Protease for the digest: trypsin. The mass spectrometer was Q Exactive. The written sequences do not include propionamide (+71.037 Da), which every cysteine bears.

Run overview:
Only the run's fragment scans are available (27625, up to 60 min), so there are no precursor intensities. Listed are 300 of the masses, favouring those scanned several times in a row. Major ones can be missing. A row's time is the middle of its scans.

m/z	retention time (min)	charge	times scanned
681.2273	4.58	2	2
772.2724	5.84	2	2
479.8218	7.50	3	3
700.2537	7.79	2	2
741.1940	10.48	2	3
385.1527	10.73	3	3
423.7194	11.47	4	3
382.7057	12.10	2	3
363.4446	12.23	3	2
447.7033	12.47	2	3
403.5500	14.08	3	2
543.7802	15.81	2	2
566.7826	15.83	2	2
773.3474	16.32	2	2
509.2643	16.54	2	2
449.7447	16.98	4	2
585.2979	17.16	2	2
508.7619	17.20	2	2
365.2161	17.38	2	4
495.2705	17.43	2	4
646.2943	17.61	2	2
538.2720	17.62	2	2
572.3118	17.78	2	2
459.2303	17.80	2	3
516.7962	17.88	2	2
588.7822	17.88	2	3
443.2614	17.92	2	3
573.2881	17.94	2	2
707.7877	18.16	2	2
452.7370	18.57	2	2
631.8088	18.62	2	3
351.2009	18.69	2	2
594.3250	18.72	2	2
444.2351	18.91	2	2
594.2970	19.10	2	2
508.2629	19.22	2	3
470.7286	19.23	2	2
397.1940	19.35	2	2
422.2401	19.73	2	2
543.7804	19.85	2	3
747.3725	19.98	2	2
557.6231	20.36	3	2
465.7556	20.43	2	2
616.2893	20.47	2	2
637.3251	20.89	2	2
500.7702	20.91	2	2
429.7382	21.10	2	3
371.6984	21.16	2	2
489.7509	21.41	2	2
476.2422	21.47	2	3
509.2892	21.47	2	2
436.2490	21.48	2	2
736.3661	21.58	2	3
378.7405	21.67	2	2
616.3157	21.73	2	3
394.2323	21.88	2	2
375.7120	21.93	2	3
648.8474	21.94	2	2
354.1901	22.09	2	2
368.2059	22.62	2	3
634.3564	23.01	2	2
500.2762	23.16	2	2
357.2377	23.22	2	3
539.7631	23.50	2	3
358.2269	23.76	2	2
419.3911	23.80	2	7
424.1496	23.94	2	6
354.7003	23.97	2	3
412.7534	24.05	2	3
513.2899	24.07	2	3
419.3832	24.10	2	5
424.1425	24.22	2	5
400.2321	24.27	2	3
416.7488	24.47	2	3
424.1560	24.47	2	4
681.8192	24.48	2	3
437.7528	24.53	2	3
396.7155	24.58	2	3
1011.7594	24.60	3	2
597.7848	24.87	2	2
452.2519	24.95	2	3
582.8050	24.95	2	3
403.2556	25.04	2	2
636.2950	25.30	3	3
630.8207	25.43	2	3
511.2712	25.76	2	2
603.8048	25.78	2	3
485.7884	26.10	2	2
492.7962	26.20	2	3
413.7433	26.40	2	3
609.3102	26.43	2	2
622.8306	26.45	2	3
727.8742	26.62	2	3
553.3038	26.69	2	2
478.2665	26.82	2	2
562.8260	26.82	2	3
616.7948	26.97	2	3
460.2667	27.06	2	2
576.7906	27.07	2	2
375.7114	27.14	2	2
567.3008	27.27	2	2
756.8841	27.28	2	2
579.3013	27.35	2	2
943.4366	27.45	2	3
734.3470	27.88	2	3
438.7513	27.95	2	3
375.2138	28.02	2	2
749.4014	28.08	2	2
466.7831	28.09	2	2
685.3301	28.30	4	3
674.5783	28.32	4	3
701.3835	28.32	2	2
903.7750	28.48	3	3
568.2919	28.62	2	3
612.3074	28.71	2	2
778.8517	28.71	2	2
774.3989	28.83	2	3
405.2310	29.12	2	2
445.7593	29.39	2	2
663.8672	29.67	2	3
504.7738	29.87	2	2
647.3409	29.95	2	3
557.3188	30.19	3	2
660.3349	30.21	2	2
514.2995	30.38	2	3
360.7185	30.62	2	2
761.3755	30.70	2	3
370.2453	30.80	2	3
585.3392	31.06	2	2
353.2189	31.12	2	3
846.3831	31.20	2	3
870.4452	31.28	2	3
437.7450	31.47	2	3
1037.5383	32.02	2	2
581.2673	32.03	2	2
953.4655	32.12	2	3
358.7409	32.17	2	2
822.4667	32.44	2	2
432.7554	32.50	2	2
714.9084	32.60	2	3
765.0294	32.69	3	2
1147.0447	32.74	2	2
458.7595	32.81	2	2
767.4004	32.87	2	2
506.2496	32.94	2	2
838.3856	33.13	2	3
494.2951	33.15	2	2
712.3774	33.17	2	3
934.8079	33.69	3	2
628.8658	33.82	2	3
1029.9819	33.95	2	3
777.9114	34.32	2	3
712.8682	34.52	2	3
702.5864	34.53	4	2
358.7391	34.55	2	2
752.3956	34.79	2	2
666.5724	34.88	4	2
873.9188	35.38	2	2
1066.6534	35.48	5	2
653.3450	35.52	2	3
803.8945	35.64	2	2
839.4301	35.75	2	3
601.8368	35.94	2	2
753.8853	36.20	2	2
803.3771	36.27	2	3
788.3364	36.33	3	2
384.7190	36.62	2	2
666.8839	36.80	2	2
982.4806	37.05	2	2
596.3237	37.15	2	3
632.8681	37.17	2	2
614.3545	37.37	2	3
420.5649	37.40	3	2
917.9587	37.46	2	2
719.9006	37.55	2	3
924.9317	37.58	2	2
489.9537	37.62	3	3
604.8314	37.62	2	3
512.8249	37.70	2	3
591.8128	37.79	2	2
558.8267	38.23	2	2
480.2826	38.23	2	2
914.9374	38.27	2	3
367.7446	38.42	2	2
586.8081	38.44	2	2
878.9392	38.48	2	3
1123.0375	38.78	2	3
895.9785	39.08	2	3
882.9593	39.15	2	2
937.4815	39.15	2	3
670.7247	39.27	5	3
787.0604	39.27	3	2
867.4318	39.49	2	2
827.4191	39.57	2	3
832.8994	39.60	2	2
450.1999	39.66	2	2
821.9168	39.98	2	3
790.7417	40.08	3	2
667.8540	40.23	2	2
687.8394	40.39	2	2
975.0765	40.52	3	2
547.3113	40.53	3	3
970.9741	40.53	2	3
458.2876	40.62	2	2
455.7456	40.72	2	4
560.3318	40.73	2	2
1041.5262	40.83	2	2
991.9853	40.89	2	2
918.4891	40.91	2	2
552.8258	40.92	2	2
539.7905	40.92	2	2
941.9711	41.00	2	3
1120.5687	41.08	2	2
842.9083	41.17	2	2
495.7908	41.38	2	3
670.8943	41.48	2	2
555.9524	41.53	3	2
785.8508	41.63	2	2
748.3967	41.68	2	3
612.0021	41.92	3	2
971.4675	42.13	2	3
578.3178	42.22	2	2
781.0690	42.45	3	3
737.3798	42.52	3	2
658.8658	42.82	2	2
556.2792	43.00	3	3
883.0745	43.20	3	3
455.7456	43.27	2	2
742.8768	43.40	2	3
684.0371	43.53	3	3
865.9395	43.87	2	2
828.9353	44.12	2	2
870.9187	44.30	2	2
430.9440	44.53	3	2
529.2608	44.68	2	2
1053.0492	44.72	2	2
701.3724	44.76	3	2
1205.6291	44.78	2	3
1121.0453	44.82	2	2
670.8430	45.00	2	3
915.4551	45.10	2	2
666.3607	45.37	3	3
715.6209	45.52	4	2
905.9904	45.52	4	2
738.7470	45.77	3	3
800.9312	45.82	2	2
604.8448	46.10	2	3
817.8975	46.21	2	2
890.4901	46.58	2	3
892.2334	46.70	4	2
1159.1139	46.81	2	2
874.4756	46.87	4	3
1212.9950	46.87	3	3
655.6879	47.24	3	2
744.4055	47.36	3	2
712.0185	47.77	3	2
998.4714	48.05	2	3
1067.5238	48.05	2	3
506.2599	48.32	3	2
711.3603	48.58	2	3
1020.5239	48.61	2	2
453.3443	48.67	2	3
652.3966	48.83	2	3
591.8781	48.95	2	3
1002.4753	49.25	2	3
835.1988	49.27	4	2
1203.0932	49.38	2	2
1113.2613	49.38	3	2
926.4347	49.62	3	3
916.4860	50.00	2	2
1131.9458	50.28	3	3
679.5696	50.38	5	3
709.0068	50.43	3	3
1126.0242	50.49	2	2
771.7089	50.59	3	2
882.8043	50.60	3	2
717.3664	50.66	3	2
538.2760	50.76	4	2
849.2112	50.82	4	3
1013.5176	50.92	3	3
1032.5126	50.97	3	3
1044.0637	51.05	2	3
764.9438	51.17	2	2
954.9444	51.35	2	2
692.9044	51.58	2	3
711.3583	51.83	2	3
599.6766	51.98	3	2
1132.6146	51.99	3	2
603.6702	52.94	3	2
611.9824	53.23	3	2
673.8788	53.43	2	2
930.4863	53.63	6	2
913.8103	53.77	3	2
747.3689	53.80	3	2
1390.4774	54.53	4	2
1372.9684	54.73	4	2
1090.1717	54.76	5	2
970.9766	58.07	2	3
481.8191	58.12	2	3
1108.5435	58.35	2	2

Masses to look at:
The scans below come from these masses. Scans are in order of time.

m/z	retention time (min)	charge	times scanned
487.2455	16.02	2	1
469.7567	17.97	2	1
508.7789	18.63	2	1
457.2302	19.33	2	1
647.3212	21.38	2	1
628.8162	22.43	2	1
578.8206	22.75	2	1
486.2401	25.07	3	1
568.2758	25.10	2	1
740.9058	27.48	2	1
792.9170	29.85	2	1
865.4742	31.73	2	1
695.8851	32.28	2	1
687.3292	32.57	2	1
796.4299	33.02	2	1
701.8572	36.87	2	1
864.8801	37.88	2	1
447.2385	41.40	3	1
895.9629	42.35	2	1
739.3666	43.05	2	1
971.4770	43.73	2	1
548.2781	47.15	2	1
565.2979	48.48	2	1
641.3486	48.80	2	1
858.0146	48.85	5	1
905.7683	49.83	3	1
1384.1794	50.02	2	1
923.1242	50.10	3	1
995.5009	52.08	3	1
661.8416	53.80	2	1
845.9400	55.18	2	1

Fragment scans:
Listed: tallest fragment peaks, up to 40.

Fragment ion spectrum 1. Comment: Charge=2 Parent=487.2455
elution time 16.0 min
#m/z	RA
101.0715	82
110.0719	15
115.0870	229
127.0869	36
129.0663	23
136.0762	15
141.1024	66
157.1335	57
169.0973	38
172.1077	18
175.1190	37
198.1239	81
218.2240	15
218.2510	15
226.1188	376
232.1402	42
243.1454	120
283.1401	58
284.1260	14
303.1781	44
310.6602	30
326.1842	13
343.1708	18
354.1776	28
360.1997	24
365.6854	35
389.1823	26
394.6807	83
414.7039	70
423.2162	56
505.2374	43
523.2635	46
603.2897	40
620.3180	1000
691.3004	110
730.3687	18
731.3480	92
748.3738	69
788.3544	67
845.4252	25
First choice: AGPQPYQGR 0.99
Fragment assignments: 101.0715 -> a2, 129.0663 -> b2, 136.0762 -> immonium Y, 175.1190 -> y1, 198.1239 -> a3, 226.1188 -> b3, 232.1402 -> y2, 283.1401 -> internal-GPQ, 310.6602 -> y5^2, 326.1842 -> a4, 343.1708 -> y3-17, 354.1776 -> b4, 360.1997 -> y3, 389.1823 -> internal-QPY, 414.7039 -> y7-17^2, 423.2162 -> y7^2, 523.2635 -> y4, 603.2897 -> y5-17, 620.3180 -> y5, 731.3480 -> y6-17, 748.3738 -> y6, 845.4252 -> y7

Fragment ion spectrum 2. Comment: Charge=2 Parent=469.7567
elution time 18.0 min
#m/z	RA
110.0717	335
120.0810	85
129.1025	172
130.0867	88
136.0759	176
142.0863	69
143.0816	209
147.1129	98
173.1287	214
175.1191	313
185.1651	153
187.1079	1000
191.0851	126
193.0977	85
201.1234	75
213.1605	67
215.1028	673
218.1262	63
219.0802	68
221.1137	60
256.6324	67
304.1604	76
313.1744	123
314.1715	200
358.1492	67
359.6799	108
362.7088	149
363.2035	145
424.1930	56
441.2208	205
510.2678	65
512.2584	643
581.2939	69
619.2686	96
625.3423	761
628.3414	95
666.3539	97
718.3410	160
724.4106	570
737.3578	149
First choice: DVVLAHER 0.99
Fragment assignments: 110.0717 -> immonium H, 175.1191 -> y1, 185.1651 -> internal-VL-28, 187.1079 -> a2, 213.1605 -> internal-VL, 215.1028 -> b2, 256.6324 -> y4^2, 304.1604 -> y2, 313.1744 -> y5^2, 314.1715 -> b3, 362.7088 -> y6^2, 424.1930 -> y3-17, 441.2208 -> y3, 512.2584 -> y4, 625.3423 -> y5, 724.4106 -> y6

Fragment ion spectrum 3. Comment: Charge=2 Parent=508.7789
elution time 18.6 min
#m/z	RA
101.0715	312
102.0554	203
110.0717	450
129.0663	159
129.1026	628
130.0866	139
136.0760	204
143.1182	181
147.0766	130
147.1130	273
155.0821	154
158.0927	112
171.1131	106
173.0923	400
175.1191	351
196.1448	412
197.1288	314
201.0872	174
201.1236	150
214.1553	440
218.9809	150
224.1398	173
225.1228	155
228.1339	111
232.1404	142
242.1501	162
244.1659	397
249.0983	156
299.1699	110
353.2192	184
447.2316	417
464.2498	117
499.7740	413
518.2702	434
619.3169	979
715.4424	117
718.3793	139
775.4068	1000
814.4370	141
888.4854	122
First choice: QLGVTAGASGR 0.99
Fragment assignments: 101.0715 -> a1, 129.0663 -> internal-AG, 143.1182 -> internal-LG-28, 155.0821 -> internal-TA-18, 158.0927 -> y1-17, 171.1131 -> internal-LG, 173.0923 -> internal-TA, 175.1191 -> y1, 201.1236 -> internal-VT, 214.1553 -> a2, 224.1398 -> b2-18, 225.1228 -> b2-17, 232.1404 -> y2, 242.1501 -> b2, 299.1699 -> b3, 447.2316 -> y5, 499.7740 -> precursor-18^2, 518.2702 -> y6, 619.3169 -> y7, 718.3793 -> y8, 775.4068 -> y9, 888.4854 -> y10

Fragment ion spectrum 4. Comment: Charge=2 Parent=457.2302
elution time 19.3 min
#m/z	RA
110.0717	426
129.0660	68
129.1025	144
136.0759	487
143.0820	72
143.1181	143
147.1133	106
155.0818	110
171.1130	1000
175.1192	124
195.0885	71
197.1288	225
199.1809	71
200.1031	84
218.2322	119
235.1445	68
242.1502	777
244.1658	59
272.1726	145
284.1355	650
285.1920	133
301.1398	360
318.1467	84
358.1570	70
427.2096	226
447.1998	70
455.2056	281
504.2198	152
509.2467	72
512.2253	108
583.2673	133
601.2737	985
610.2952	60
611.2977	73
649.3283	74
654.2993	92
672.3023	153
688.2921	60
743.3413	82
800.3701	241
First choice: LGAAPGYHGA 0.99
Fragment assignments: 110.0717 -> immonium H, 129.0660 -> y2-18, 136.0759 -> immonium Y, 143.0820 -> internal-AA, 143.1181 -> a2, 155.0818 -> internal-PG, 171.1130 -> b2, 195.0885 -> internal-HG, 200.1031 -> internal-GAA, 242.1502 -> b3, 284.1355 -> y3, 301.1398 -> y6^2, 318.1467 -> internal-PGY, 447.1998 -> y4, 455.2056 -> internal-PGYH, 504.2198 -> y5, 512.2253 -> internal-PGYHG, 601.2737 -> y6, 743.3413 -> y8, 800.3701 -> y9

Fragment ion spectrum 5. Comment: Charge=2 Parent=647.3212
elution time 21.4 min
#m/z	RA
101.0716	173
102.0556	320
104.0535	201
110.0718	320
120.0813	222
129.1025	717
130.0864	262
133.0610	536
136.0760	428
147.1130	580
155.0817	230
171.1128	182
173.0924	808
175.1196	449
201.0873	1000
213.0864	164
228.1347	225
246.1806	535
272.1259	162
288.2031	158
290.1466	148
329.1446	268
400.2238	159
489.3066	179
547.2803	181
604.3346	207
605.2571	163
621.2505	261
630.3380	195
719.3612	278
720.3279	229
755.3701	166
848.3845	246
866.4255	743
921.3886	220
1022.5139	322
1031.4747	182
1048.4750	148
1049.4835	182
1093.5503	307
First choice: AEAGVFDDKDVK 0.99
Fragment assignments: 102.0556 -> immonium E, 120.0813 -> immonium F, 129.1025 -> y1-18, 130.0864 -> y1-17, 147.1130 -> y1, 173.0924 -> a2, 201.0873 -> b2, 228.1347 -> internal-AGV, 246.1806 -> y2, 272.1259 -> b3, 329.1446 -> b4, 489.3066 -> y4, 547.2803 -> y10^2, 604.3346 -> y5, 719.3612 -> y6, 866.4255 -> y7, 1022.5139 -> y9, 1048.4750 -> b10, 1049.4835 -> b10 13C, 1093.5503 -> y10

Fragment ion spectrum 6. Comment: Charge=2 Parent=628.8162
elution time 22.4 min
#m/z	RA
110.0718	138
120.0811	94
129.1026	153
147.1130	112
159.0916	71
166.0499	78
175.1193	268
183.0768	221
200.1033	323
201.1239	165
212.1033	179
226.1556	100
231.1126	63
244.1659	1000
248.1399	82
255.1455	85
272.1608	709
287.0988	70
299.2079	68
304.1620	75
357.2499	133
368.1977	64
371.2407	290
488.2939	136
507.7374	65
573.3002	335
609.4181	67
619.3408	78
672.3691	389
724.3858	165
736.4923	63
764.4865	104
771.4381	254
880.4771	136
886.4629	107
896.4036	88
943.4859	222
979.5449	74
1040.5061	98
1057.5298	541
First choice: AQNGDVVSDVPR 0.99
Fragment assignments: 175.1193 -> y1, 183.0768 -> b2-17, 200.1033 -> b2, 255.1455 -> y2-17, 287.0988 -> internal-NGD, 371.2407 -> y3, 573.3002 -> y5, 672.3691 -> y6, 771.4381 -> y7, 886.4629 -> y8, 943.4859 -> y9, 1040.5061 -> y10-17, 1057.5298 -> y10

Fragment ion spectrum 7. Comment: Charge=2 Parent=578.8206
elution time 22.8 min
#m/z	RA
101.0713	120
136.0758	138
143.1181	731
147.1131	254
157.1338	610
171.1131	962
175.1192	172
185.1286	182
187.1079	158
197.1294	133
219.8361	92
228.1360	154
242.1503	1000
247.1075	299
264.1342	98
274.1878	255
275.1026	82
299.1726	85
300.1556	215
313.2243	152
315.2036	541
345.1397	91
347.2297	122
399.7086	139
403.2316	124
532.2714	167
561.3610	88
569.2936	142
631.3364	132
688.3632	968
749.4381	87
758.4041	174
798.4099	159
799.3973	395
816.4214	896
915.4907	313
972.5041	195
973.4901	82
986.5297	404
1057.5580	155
First choice: VAAVQGVEEVR 0.99
Fragment assignments: 101.0713 -> immonium Q, 143.1181 -> a2, 171.1131 -> b2, 175.1192 -> y1, 228.1360 -> internal-VQ, 242.1503 -> b3, 274.1878 -> y2, 299.1726 -> internal-AVQ, 399.7086 -> y7-18^2, 403.2316 -> y3, 532.2714 -> y4, 631.3364 -> y5, 688.3632 -> y6, 798.4099 -> y7-18, 799.3973 -> y7-17, 816.4214 -> y7, 915.4907 -> y8, 986.5297 -> y9, 1057.5580 -> y10

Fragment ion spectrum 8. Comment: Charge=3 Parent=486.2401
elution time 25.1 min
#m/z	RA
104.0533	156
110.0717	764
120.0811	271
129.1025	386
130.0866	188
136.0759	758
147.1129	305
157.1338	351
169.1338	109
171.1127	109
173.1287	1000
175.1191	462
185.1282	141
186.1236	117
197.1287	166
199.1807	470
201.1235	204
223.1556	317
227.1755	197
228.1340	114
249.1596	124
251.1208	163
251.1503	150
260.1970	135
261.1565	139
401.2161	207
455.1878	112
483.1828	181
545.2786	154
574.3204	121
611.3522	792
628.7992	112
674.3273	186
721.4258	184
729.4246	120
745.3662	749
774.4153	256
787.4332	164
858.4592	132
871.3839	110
First choice: SLSEEHYPLPER 0.75
Fragment assignments: 110.0717 -> immonium H, 136.0759 -> immonium Y, 173.1287 -> a2, 175.1191 -> y1, 201.1235 -> b2, 401.2161 -> y3, 483.1828 -> internal-SEEH, 611.3522 -> y5, 628.7992 -> y10^2, 774.4153 -> y6

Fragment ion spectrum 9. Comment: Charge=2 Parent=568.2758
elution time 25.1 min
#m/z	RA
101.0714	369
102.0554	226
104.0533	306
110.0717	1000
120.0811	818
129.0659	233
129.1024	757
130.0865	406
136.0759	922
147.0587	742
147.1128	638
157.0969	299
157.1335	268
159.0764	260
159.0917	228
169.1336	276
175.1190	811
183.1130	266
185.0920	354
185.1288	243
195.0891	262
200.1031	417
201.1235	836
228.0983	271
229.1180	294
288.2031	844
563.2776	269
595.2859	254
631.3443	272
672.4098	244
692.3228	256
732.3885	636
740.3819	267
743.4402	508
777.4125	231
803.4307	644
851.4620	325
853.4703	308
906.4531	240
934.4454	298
First choice: TGCATIDDLR 0.99
Fragment assignments: 159.0764 -> b2, 175.1190 -> y1, 288.2031 -> y2, 631.3443 -> y5, 732.3885 -> y6, 803.4307 -> y7

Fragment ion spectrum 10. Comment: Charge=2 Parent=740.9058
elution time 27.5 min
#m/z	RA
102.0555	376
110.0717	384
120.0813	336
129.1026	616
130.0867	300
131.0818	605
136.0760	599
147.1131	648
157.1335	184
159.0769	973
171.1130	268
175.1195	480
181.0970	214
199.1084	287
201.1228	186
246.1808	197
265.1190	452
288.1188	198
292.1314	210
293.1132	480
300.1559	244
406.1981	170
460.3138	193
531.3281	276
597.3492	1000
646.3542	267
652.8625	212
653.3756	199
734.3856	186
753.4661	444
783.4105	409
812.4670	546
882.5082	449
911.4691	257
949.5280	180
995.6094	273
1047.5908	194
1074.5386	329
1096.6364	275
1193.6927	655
First choice: SAEPTLEGHVTLVK 0.99
Fragment assignments: 102.0555 -> immonium E, 110.0717 -> immonium H, 129.1026 -> y1-18, 130.0867 -> y1-17, 131.0818 -> a2, 147.1131 -> y1, 159.0769 -> b2, 171.1130 -> internal-PT-28, 181.0970 -> internal-PT-18, 199.1084 -> internal-PT, 201.1228 -> internal-VT, 246.1808 -> y2, 288.1188 -> b3, 300.1559 -> internal-LEG, 460.3138 -> y4, 597.3492 -> y11^2, 652.8625 -> y12-18^2, 753.4661 -> y7, 882.5082 -> y8, 1096.6364 -> y10, 1193.6927 -> y11

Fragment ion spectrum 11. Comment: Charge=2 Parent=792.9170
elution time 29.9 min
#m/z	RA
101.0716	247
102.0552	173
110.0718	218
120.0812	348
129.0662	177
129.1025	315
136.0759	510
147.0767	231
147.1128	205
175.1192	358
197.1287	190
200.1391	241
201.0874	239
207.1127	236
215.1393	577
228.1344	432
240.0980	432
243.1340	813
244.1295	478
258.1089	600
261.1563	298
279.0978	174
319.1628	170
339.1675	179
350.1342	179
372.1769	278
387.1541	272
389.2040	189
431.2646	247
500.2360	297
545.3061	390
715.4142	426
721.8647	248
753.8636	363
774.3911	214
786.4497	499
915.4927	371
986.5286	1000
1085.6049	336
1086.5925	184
First choice: LEEQVAEAGINGLNK 0.99
Fragment assignments: 101.0716 -> immonium Q, 102.0552 -> immonium E, 129.0662 -> internal-AG, 129.1025 -> y1-18, 147.1128 -> y1, 200.1391 -> internal-QV-28, 201.0874 -> internal-AE, 215.1393 -> a2, 228.1344 -> internal-QV, 240.0980 -> internal-EQ-18, 243.1340 -> b2, 244.1295 -> y2-17, 258.1089 -> internal-EQ, 261.1563 -> y2, 372.1769 -> b3, 387.1541 -> internal-EEQ, 431.2646 -> y4, 500.2360 -> b4, 545.3061 -> y5, 715.4142 -> y7, 786.4497 -> y8, 915.4927 -> y9, 986.5286 -> y10, 1085.6049 -> y11

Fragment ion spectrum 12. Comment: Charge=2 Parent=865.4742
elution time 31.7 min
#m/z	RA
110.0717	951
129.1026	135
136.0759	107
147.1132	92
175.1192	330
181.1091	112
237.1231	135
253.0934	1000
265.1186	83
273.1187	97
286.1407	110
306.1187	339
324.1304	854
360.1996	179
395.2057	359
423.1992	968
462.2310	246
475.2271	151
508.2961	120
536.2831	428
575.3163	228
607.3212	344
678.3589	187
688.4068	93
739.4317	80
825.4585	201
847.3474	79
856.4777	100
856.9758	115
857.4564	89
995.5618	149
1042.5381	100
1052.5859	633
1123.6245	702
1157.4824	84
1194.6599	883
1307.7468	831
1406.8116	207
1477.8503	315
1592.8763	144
First choice: HDAVLAAGGLHIIGTER 0.99
Fragment assignments: 110.0717 -> immonium H, 175.1192 -> y1, 253.0934 -> b2, 286.1407 -> internal-DAV, 306.1187 -> b3-18, 324.1304 -> b3, 395.2057 -> a4, 423.1992 -> b4, 462.2310 -> y4, 536.2831 -> b5, 575.3163 -> y5, 607.3212 -> b6, 678.3589 -> b7, 739.4317 -> y15^2, 825.4585 -> y7, 995.5618 -> y9, 1042.5381 -> b11, 1052.5859 -> y10, 1123.6245 -> y11, 1194.6599 -> y12, 1307.7468 -> y13, 1406.8116 -> y14, 1477.8503 -> y15, 1592.8763 -> y16

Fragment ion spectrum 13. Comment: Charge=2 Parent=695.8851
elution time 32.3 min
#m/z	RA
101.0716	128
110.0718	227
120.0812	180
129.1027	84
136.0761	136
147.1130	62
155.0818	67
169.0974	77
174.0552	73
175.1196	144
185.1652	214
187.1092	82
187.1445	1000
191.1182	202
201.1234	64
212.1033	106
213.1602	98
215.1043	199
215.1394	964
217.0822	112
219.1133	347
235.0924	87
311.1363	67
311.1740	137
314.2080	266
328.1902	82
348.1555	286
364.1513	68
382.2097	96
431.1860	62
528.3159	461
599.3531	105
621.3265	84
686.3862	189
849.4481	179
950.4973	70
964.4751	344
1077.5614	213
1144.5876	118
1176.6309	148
First choice: TIVIDYSAPNVAK 0.99
Fragment assignments: 129.1027 -> y1-18, 136.0761 -> immonium Y, 147.1130 -> y1, 169.0974 -> internal-AP, 185.1652 -> internal-IV-28, 187.1445 -> a2, 201.1234 -> y2-17, 212.1033 -> internal-PN, 213.1602 -> internal-IV, 215.1394 -> b2, 311.1740 -> internal-PNV, 314.2080 -> b3, 328.1902 -> internal-VID, 382.2097 -> internal-APNV, 528.3159 -> y5, 599.3531 -> y6, 686.3862 -> y7, 849.4481 -> y8, 964.4751 -> y9, 1077.5614 -> y10, 1176.6309 -> y11

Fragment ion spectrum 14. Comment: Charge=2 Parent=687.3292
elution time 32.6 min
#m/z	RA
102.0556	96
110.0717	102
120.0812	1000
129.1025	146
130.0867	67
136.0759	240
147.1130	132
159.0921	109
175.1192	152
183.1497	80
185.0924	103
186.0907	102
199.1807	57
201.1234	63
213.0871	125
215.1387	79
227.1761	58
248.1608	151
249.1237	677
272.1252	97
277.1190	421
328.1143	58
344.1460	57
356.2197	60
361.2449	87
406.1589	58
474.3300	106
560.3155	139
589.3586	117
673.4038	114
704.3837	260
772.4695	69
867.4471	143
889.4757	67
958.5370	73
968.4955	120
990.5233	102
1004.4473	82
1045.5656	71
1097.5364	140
First choice: FEETYN(+0.98)DLLTK 0.99
Fragment assignments: 102.0556 -> immonium E, 120.0812 -> immonium F, 129.1025 -> y1-18, 130.0867 -> y1-17, 136.0759 -> immonium Y, 147.1130 -> y1, 199.1807 -> internal-LL-28, 215.1387 -> internal-LT, 227.1761 -> internal-LL, 248.1608 -> y2, 249.1237 -> a2, 277.1190 -> b2, 344.1460 -> internal-N(+0.98)DL, 361.2449 -> y3, 406.1589 -> b3, 474.3300 -> y4, 589.3586 -> y5, 704.3837 -> y6, 867.4471 -> y7, 968.4955 -> y8, 1097.5364 -> y9

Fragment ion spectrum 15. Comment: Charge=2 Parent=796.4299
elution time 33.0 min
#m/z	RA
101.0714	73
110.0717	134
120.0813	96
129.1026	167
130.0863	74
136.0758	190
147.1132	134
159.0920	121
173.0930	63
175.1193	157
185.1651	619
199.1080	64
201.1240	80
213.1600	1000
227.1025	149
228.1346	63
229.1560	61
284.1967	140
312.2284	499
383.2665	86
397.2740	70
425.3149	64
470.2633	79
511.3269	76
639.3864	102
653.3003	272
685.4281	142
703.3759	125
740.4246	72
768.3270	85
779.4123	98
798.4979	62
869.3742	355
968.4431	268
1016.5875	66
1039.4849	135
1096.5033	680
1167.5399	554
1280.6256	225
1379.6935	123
First choice: VIVIAGAVTDNYSNR 0.99
Fragment assignments: 136.0758 -> immonium Y, 175.1193 -> y1, 185.1651 -> a2, 201.1240 -> internal-VT, 213.1600 -> b2, 228.1346 -> internal-GAV, 284.1967 -> internal-VIA, 312.2284 -> b3, 425.3149 -> b4, 653.3003 -> y5, 768.3270 -> y6, 869.3742 -> y7, 968.4431 -> y8, 1039.4849 -> y9, 1096.5033 -> y10, 1167.5399 -> y11, 1280.6256 -> y12, 1379.6935 -> y13

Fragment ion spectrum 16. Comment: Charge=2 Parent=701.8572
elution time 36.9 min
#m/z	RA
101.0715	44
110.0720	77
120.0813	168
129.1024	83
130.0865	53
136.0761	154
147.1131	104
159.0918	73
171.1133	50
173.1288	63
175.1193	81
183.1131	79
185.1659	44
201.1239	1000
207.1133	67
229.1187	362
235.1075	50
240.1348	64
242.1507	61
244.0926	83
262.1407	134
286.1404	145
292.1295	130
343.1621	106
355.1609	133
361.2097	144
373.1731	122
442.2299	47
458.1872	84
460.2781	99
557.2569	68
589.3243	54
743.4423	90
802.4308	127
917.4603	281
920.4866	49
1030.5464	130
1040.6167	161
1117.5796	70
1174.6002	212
First choice: DLGSLDVNEVVDK 0.99
Fragment assignments: 129.1024 -> y1-18, 130.0865 -> y1-17, 147.1131 -> y1, 171.1133 -> internal-LG, 201.1239 -> a2, 229.1187 -> b2, 244.0926 -> internal-NE, 262.1407 -> y2, 286.1404 -> b3, 343.1621 -> internal-VNE, 355.1609 -> b4-18, 361.2097 -> y3, 373.1731 -> b4, 442.2299 -> internal-LDVN, 458.1872 -> internal-DVNE, 460.2781 -> y4, 589.3243 -> y5, 802.4308 -> y7, 917.4603 -> y8, 1030.5464 -> y9, 1117.5796 -> y10, 1174.6002 -> y11

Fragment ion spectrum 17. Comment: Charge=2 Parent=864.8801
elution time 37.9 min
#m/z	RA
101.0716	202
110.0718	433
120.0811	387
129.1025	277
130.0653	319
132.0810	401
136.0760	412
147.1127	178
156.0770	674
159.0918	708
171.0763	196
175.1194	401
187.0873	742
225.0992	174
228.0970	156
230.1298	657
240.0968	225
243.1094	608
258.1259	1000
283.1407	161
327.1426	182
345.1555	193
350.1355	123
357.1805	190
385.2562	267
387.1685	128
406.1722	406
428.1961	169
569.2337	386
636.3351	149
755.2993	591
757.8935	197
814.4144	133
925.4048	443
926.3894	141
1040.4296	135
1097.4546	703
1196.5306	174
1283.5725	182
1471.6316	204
First choice: AWSTSVGDGIGEYYSH 0.99
Fragment assignments: 110.0718 -> immonium H, 136.0760 -> immonium Y, 156.0770 -> y1, 159.0918 -> immonium W, 225.0992 -> y2-18, 230.1298 -> a2, 243.1094 -> y2, 258.1259 -> b2, 327.1426 -> b3-18, 345.1555 -> b3, 350.1355 -> internal-GEY, 406.1722 -> y3, 428.1961 -> b4-18, 569.2337 -> y4, 755.2993 -> y6, 925.4048 -> y8, 1040.4296 -> y9, 1097.4546 -> y10, 1196.5306 -> y11, 1471.6316 -> y14

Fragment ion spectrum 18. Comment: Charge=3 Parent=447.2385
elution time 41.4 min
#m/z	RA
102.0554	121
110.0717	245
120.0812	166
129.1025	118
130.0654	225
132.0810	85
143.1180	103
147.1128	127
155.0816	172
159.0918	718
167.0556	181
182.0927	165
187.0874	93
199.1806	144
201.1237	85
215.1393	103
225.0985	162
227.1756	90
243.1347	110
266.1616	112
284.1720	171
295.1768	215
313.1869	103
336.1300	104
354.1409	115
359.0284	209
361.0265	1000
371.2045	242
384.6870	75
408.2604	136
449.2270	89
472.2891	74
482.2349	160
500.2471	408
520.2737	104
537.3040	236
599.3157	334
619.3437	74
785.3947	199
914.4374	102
First choice: QALLEWVESHK 0.99
Fragment assignments: 102.0554 -> immonium E, 110.0717 -> immonium H, 129.1025 -> y1-18, 147.1128 -> y1, 159.0918 -> immonium W, 182.0927 -> b2-18, 199.1806 -> internal-LL-28, 215.1393 -> internal-LE-28, 225.0985 -> internal-SH, 227.1756 -> internal-LL, 243.1347 -> internal-LE, 266.1616 -> y2-18, 284.1720 -> y2, 295.1768 -> b3-18, 313.1869 -> b3, 336.1300 -> internal-ESH-18, 354.1409 -> internal-ESH, 371.2045 -> y3, 384.6870 -> y6-17^2, 408.2604 -> b4-18, 482.2349 -> y4-18, 500.2471 -> y4, 537.3040 -> b5-18, 599.3157 -> y5, 785.3947 -> y6, 914.4374 -> y7

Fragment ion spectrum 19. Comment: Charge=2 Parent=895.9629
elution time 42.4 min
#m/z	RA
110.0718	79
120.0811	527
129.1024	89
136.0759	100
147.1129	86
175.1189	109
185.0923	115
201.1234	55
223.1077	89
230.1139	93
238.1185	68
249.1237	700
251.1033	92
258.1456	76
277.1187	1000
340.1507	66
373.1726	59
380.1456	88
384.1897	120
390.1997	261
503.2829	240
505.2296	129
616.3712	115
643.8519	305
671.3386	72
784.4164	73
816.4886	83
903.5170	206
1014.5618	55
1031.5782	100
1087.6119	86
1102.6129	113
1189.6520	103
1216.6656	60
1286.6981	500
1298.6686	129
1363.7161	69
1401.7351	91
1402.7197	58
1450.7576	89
First choice: FELDPSAQSSLILNEK 0.99
Fragment assignments: 120.0811 -> immonium F, 129.1024 -> y1-18, 147.1129 -> y1, 185.0923 -> internal-PS, 201.1234 -> internal-SL, 249.1237 -> a2, 258.1456 -> y2-18, 277.1187 -> b2, 373.1726 -> y3-17, 384.1897 -> internal-PSAQ, 390.1997 -> b3, 503.2829 -> y4, 505.2296 -> b4, 616.3712 -> y5, 643.8519 -> y12^2, 816.4886 -> y7, 903.5170 -> y8, 1031.5782 -> y9, 1102.6129 -> y10, 1189.6520 -> y11, 1286.6981 -> y12, 1401.7351 -> b13

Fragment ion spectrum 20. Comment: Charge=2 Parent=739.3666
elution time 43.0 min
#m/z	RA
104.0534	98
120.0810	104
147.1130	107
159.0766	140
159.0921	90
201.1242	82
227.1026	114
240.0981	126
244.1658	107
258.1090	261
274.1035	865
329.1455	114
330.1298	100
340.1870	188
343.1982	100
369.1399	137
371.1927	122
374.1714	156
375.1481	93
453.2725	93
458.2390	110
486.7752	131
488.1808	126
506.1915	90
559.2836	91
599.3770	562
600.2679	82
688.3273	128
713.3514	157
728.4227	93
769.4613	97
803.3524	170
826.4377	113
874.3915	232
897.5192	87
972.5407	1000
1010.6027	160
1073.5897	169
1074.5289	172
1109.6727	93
First choice: TGDMTPFEPELLK 0.99
Fragment assignments: 104.0534 -> immonium M, 120.0810 -> immonium F, 147.1130 -> y1, 159.0766 -> b2, 227.1026 -> internal-EP, 274.1035 -> b3, 340.1870 -> internal-PEL, 374.1714 -> internal-PFE, 453.2725 -> internal-PELL, 486.7752 -> y8^2, 488.1808 -> b5-18, 506.1915 -> b5, 599.3770 -> y5, 600.2679 -> internal-PFEPE, 713.3514 -> internal-PFEPEL, 728.4227 -> y6, 972.5407 -> y8, 1073.5897 -> y9

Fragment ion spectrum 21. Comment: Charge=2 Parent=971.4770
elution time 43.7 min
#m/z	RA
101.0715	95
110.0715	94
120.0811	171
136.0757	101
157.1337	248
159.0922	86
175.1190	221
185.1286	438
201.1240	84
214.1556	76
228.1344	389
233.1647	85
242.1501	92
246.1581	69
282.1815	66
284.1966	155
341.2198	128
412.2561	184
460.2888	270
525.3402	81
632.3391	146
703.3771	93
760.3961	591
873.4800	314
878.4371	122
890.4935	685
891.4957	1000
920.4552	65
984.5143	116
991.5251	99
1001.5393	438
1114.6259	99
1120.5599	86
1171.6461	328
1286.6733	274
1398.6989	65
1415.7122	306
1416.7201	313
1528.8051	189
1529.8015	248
First choice: none found
Seems to contain ions of: AIVQLEDGIQIGAGDTLAR [z=2] - 175.1190 -> y1, 185.1286 -> b2, 246.1581 -> y2, 284.1966 -> b3, 412.2561 -> b4, 460.2888 -> y4, 525.3402 -> b5, 632.3391 -> y6, 703.3771 -> y7, 760.3961 -> y8, 873.4800 -> y9, 1001.5393 -> y10, 1114.6259 -> y11, 1171.6461 -> y12, 1286.6733 -> y13, 1415.7122 -> y14, 1528.8051 -> y15

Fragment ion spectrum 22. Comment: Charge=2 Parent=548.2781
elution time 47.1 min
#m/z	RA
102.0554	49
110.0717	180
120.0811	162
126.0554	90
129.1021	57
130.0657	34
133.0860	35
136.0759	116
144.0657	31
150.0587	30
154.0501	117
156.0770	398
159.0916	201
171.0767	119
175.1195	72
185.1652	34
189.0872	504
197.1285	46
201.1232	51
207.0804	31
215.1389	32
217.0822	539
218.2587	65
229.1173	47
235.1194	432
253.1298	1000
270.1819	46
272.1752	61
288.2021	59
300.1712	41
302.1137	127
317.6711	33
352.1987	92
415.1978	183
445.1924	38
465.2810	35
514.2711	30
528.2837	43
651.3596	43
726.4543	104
First choice: SELDWLVPH 0.99
Fragment assignments: 102.0554 -> immonium E, 110.0717 -> immonium H, 156.0770 -> y1, 159.0916 -> immonium W, 189.0872 -> a2, 197.1285 -> internal-VP, 201.1232 -> internal-LD-28, 217.0822 -> b2, 229.1173 -> internal-LD, 235.1194 -> y2-18, 253.1298 -> y2, 272.1752 -> internal-WL-28, 300.1712 -> internal-WL, 302.1137 -> internal-DW, 352.1987 -> y3, 415.1978 -> internal-LDW, 445.1924 -> b4, 465.2810 -> y4, 528.2837 -> internal-LDWL, 651.3596 -> y5

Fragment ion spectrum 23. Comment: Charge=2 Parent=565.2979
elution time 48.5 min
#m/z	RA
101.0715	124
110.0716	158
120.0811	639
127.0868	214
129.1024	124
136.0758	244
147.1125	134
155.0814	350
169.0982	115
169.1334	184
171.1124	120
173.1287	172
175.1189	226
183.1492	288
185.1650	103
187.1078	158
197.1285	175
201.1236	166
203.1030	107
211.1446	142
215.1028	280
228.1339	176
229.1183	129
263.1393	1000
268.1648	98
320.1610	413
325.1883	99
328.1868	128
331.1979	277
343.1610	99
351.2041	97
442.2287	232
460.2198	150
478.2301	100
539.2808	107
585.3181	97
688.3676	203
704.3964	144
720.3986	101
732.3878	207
First choice: VDLNPIGTGPF 0.99
Fragment assignments: 120.0811 -> immonium F, 127.0868 -> internal-GP-28, 155.0814 -> internal-GP, 171.1124 -> internal-IG, 183.1492 -> internal-PI-28, 187.1078 -> a2, 201.1236 -> internal-DL-28, 211.1446 -> internal-PI, 215.1028 -> b2, 228.1339 -> internal-LN, 229.1183 -> internal-DL, 263.1393 -> y2, 268.1648 -> internal-PIG, 320.1610 -> y3, 325.1883 -> internal-LNP, 328.1868 -> b3, 343.1610 -> internal-DLN, 442.2287 -> b4, 460.2198 -> y5-18, 478.2301 -> y5, 539.2808 -> b5, 688.3676 -> y7

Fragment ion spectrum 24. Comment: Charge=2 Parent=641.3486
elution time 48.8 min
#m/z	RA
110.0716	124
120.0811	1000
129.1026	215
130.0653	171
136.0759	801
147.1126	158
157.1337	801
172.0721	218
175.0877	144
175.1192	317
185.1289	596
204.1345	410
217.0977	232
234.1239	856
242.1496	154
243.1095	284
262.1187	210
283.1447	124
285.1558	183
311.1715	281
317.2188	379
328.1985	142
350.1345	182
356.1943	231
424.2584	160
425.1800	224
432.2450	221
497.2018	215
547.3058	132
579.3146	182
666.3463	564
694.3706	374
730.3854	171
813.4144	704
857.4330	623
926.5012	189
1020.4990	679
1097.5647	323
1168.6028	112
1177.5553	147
First choice: LAGNLFSFDIGK 0.99
Fragment assignments: 120.0811 -> immonium F, 129.1026 -> y1-18, 147.1126 -> y1, 157.1337 -> a2, 172.0721 -> internal-GN, 185.1289 -> b2, 204.1345 -> y2, 242.1496 -> b3, 243.1095 -> internal-AGN, 285.1558 -> internal-GNL, 317.2188 -> y3, 328.1985 -> a4, 350.1345 -> internal-SFD, 356.1943 -> b4, 432.2450 -> y4, 497.2018 -> internal-FSFD, 579.3146 -> y5, 666.3463 -> y6, 813.4144 -> y7, 926.5012 -> y8, 1097.5647 -> y10, 1168.6028 -> y11

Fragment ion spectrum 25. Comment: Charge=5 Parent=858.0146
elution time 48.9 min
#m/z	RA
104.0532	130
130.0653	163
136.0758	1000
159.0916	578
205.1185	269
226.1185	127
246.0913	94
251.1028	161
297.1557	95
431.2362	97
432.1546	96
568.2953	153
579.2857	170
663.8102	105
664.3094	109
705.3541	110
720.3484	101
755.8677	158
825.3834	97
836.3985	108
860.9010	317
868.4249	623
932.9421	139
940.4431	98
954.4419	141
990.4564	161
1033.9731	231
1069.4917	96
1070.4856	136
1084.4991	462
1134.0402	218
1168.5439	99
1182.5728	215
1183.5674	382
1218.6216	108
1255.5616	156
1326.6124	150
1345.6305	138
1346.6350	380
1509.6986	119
First choice: MGGADAPDDLALGHVTQAWLVTSDEPQALASGGYWHHQQR 0.90
Fragment assignments: 104.0532 -> immonium M, 136.0758 -> immonium Y, 159.0916 -> immonium W, 226.1185 -> internal-PQ, 246.0913 -> b3, 297.1557 -> internal-PQA, 431.2362 -> y3, 432.1546 -> b5, 568.2953 -> y4, 579.2857 -> y15^3, 663.8102 -> y11^2, 664.3094 -> y11^2 13C, 705.3541 -> y5, 720.3484 -> y12^2, 755.8677 -> y13^2, 825.3834 -> b17^2, 860.9010 -> b18^2, 868.4249 -> y15^2, 932.9421 -> y16^2, 990.4564 -> y17^2, 1033.9731 -> y18^2, 1084.4991 -> y19^2, 1134.0402 -> y20^2, 1168.5439 -> y9, 1255.5616 -> y10, 1326.6124 -> y11

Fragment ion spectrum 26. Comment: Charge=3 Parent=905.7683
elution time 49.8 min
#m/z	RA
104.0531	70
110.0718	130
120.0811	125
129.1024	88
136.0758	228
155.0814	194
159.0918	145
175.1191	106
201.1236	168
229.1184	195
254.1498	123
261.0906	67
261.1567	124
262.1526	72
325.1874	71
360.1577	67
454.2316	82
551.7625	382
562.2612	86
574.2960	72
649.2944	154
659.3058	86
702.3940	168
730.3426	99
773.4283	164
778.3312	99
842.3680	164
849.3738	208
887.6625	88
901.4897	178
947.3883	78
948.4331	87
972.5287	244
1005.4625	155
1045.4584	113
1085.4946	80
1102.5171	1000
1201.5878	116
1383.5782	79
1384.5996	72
First choice: DLMEGLANNSPNGSIVPGVAESWDNK isolated at M+1 0.85 or DLMEGLANNSPN(+0.98)GSIVPGVAESWDNK 0.15
The extra dalton could be deamidation or an isotope peak.
Fragment assignments for the leading candidate: 104.0531 -> immonium M, 129.1024 -> y1-18, 155.0814 -> internal-PG, 159.0918 -> immonium W, 201.1236 -> a2, 229.1184 -> b2, 254.1498 -> internal-VPG, 261.0906 -> internal-ME, 261.1567 -> y2, 325.1874 -> internal-PGVA, 360.1577 -> b3, 454.2316 -> internal-PGVAE, 551.7625 -> y10^2, 562.2612 -> y4, 649.2944 -> y5, 659.3058 -> b6, 730.3426 -> b7, 778.3312 -> y6, 849.3738 -> y7, 948.4331 -> y8, 1005.4625 -> y9, 1045.4584 -> b10, 1085.4946 -> y10-17, 1102.5171 -> y10, 1201.5878 -> y11, 1383.5782 -> b14-17

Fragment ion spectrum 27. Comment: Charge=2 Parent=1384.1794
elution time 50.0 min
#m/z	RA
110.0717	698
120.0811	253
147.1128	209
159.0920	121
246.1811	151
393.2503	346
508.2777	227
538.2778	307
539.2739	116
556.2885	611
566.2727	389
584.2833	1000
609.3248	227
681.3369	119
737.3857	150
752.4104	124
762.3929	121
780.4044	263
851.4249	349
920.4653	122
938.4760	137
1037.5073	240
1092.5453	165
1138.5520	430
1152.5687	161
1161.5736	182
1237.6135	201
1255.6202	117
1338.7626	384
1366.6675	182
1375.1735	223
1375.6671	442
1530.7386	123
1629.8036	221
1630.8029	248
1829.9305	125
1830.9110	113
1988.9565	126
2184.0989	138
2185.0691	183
First choice: EIGFHPVGTGPYQFVTWNQTDFVK 0.99
Fragment assignments: 110.0717 -> immonium H, 120.0811 -> immonium F, 147.1128 -> y1, 159.0920 -> immonium W, 246.1811 -> y2, 393.2503 -> y3, 508.2777 -> y4, 556.2885 -> a5, 566.2727 -> b5-18, 584.2833 -> b5, 609.3248 -> y5, 681.3369 -> b6, 737.3857 -> y6, 752.4104 -> a7, 762.3929 -> b7-18, 780.4044 -> b7, 851.4249 -> y7, 920.4653 -> b9-18, 938.4760 -> b9, 1037.5073 -> y8, 1092.5453 -> b11, 1138.5520 -> y9, 1152.5687 -> y20-17^2, 1237.6135 -> y10, 1255.6202 -> b12, 1375.1735 -> precursor-18^2, 1375.6671 -> precursor-17^2, 1530.7386 -> b14, 1629.8036 -> b15, 1630.8029 -> b15 13C, 2184.0989 -> y19

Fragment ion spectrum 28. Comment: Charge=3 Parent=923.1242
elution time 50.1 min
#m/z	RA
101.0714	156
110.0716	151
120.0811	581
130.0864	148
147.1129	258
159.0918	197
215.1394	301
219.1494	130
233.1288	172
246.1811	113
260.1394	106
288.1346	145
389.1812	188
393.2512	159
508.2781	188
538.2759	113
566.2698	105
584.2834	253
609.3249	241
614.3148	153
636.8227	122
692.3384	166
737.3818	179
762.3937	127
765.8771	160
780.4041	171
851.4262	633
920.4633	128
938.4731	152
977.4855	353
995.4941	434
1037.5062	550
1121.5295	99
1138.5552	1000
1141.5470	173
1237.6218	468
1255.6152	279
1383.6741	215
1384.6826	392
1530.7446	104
The same neutral mass as scan 27, at another charge and at about the same time. Shared peaks include that scan's y3, y4, y5, y6, y7, y8, y9 and y10.
First choice: EIGFHPVGTGPYQFVTWNQTDFVK 0.99
Fragment assignments: 101.0714 -> immonium Q, 110.0716 -> immonium H, 120.0811 -> immonium F, 130.0864 -> y1-17, 147.1129 -> y1, 159.0918 -> immonium W, 215.1394 -> a2, 246.1811 -> y2, 260.1394 -> internal-TW-28, 288.1346 -> internal-TW, 389.1812 -> internal-PYQ, 393.2512 -> y3, 508.2781 -> y4, 566.2698 -> b5-18, 584.2834 -> b5, 609.3249 -> y5, 692.3384 -> b13^2, 737.3818 -> y6, 762.3937 -> b7-18, 765.8771 -> b14^2, 780.4041 -> b7, 851.4262 -> y7, 920.4633 -> b9-18, 938.4731 -> b9, 977.4855 -> b10-18, 995.4941 -> b10, 1037.5062 -> y8, 1121.5295 -> y9-17, 1138.5552 -> y9, 1237.6218 -> y10, 1255.6152 -> b12, 1383.6741 -> b13, 1384.6826 -> y11, 1530.7446 -> b14

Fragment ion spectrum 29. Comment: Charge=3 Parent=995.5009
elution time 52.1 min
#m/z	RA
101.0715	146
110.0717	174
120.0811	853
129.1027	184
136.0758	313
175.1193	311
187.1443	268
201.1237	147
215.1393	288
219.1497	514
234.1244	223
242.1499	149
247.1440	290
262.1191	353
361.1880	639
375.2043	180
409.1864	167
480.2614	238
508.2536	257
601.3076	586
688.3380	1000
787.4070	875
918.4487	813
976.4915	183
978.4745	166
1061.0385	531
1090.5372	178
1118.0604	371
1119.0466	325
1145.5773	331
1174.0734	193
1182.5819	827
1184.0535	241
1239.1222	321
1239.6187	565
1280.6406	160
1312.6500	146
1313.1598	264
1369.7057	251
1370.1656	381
First choice: VFNFIENPYRPVTFDNLMVSPQNSR 0.99
Fragment assignments: 101.0715 -> immonium Q, 120.0811 -> immonium F, 136.0758 -> immonium Y, 175.1193 -> y1, 201.1237 -> internal-VT, 219.1497 -> a2, 234.1244 -> internal-FN-28, 247.1440 -> b2, 262.1191 -> internal-FN, 361.1880 -> b3, 375.2043 -> internal-NFI, 409.1864 -> internal-FNF, 480.2614 -> a4, 508.2536 -> b4, 601.3076 -> y5, 688.3380 -> y6, 787.4070 -> y7, 918.4487 -> y8, 1061.0385 -> y18^2, 1090.5372 -> b18-18^2, 1118.0604 -> y19^2, 1145.5773 -> y10, 1174.0734 -> y20-17^2, 1182.5819 -> y20^2, 1239.1222 -> y21^2, 1239.6187 -> y21^2 13C, 1280.6406 -> b10, 1312.6500 -> y22^2, 1313.1598 -> y22^2 13C

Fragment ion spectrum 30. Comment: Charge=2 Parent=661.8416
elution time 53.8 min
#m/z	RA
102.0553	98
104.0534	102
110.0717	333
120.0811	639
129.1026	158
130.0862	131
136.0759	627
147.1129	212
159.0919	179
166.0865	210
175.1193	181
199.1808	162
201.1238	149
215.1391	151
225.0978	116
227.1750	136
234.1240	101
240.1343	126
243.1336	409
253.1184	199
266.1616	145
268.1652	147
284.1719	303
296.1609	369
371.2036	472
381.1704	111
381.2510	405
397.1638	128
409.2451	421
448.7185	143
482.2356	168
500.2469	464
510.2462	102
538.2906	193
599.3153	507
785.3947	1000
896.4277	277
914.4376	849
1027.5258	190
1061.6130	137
Relative to scan 18, this peptide measures about 17.03 Da lighter. Recurring here: that scan's y1, y2, y3, y4, y5, y6 and y7. Shifted by that mass: that scan's b3 to 296.1609.
First choice: (-17.03)-QALLEWVESHK 0.99
Fragment assignments: 102.0553 -> immonium E, 110.0717 -> immonium H, 129.1026 -> y1-18, 130.0862 -> y1-17, 147.1129 -> y1, 159.0919 -> immonium W, 199.1808 -> internal-LL-28, 215.1391 -> internal-LE-28, 225.0978 -> internal-SH, 227.1750 -> internal-LL, 243.1336 -> internal-LE, 266.1616 -> y2-18, 268.1652 -> a3, 284.1719 -> y2, 296.1609 -> b3, 371.2036 -> y3, 381.2510 -> a4, 409.2451 -> b4, 448.7185 -> y7-18^2, 482.2356 -> y4-18, 500.2469 -> y4, 538.2906 -> b5, 599.3153 -> y5, 785.3947 -> y6, 896.4277 -> y7-18, 914.4376 -> y7, 1027.5258 -> y8

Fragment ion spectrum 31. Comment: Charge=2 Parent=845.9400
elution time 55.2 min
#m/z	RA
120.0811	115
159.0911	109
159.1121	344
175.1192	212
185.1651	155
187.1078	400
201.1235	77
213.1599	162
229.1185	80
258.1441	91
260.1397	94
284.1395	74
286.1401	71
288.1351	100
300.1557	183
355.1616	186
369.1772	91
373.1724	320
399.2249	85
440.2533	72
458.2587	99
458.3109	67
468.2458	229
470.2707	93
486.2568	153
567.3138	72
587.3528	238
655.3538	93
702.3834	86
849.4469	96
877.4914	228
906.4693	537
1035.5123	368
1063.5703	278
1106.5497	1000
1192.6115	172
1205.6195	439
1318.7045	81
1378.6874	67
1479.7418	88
First choice: SVADLVAEGFDEAIVR 0.99
Fragment assignments: 120.0811 -> immonium F, 159.1121 -> a2, 175.1192 -> y1, 185.1651 -> internal-LV-28, 187.1078 -> b2, 201.1235 -> internal-DL-28, 213.1599 -> internal-LV, 229.1185 -> internal-DL, 258.1441 -> b3, 286.1401 -> internal-VAD, 300.1557 -> internal-ADL, 355.1616 -> b4-18, 373.1724 -> b4, 399.2249 -> internal-VADL, 458.2587 -> a5, 458.3109 -> y4, 468.2458 -> b5-18, 486.2568 -> b5, 567.3138 -> b6-18, 587.3528 -> y5, 702.3834 -> y6, 849.4469 -> y7, 906.4693 -> y8, 1035.5123 -> y9, 1106.5497 -> y10, 1205.6195 -> y11, 1318.7045 -> y12

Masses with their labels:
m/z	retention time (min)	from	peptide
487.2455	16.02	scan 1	AGPQPYQGR
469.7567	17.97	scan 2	DVVLAHER
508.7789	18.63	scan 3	QLGVTAGASGR
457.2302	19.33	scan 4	LGAAPGYHGA
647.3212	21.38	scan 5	AEAGVFDDKDVK
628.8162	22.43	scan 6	AQNGDVVSDVPR
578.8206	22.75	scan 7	VAAVQGVEEVR
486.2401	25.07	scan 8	SLSEEHYPLPER (uncertain)
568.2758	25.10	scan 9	TGCATIDDLR
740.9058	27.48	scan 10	SAEPTLEGHVTLVK
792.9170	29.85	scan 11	LEEQVAEAGINGLNK
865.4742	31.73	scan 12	HDAVLAAGGLHIIGTER
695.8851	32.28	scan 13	TIVIDYSAPNVAK
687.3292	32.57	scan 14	FEETYN(+0.98)DLLTK
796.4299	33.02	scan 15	VIVIAGAVTDNYSNR
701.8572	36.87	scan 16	DLGSLDVNEVVDK
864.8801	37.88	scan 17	AWSTSVGDGIGEYYSH
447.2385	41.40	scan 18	QALLEWVESHK
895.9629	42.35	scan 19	FELDPSAQSSLILNEK
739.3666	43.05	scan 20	TGDMTPFEPELLK
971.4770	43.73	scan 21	unlabelled
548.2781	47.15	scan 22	SELDWLVPH
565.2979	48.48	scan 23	VDLNPIGTGPF
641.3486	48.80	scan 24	LAGNLFSFDIGK
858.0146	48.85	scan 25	MGGADAPDDLALGHVTQAWLVTSDEPQALASGGYWHHQQR
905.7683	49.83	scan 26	DLMEGLANNSPNGSIVPGVAESWDNK isolated at M+1
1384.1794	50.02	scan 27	EIGFHPVGTGPYQFVTWNQTDFVK
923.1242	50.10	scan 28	EIGFHPVGTGPYQFVTWNQTDFVK
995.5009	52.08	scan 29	VFNFIENPYRPVTFDNLMVSPQNSR
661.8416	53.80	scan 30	(-17.03)-QALLEWVESHK
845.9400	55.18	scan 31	SVADLVAEGFDEAIVR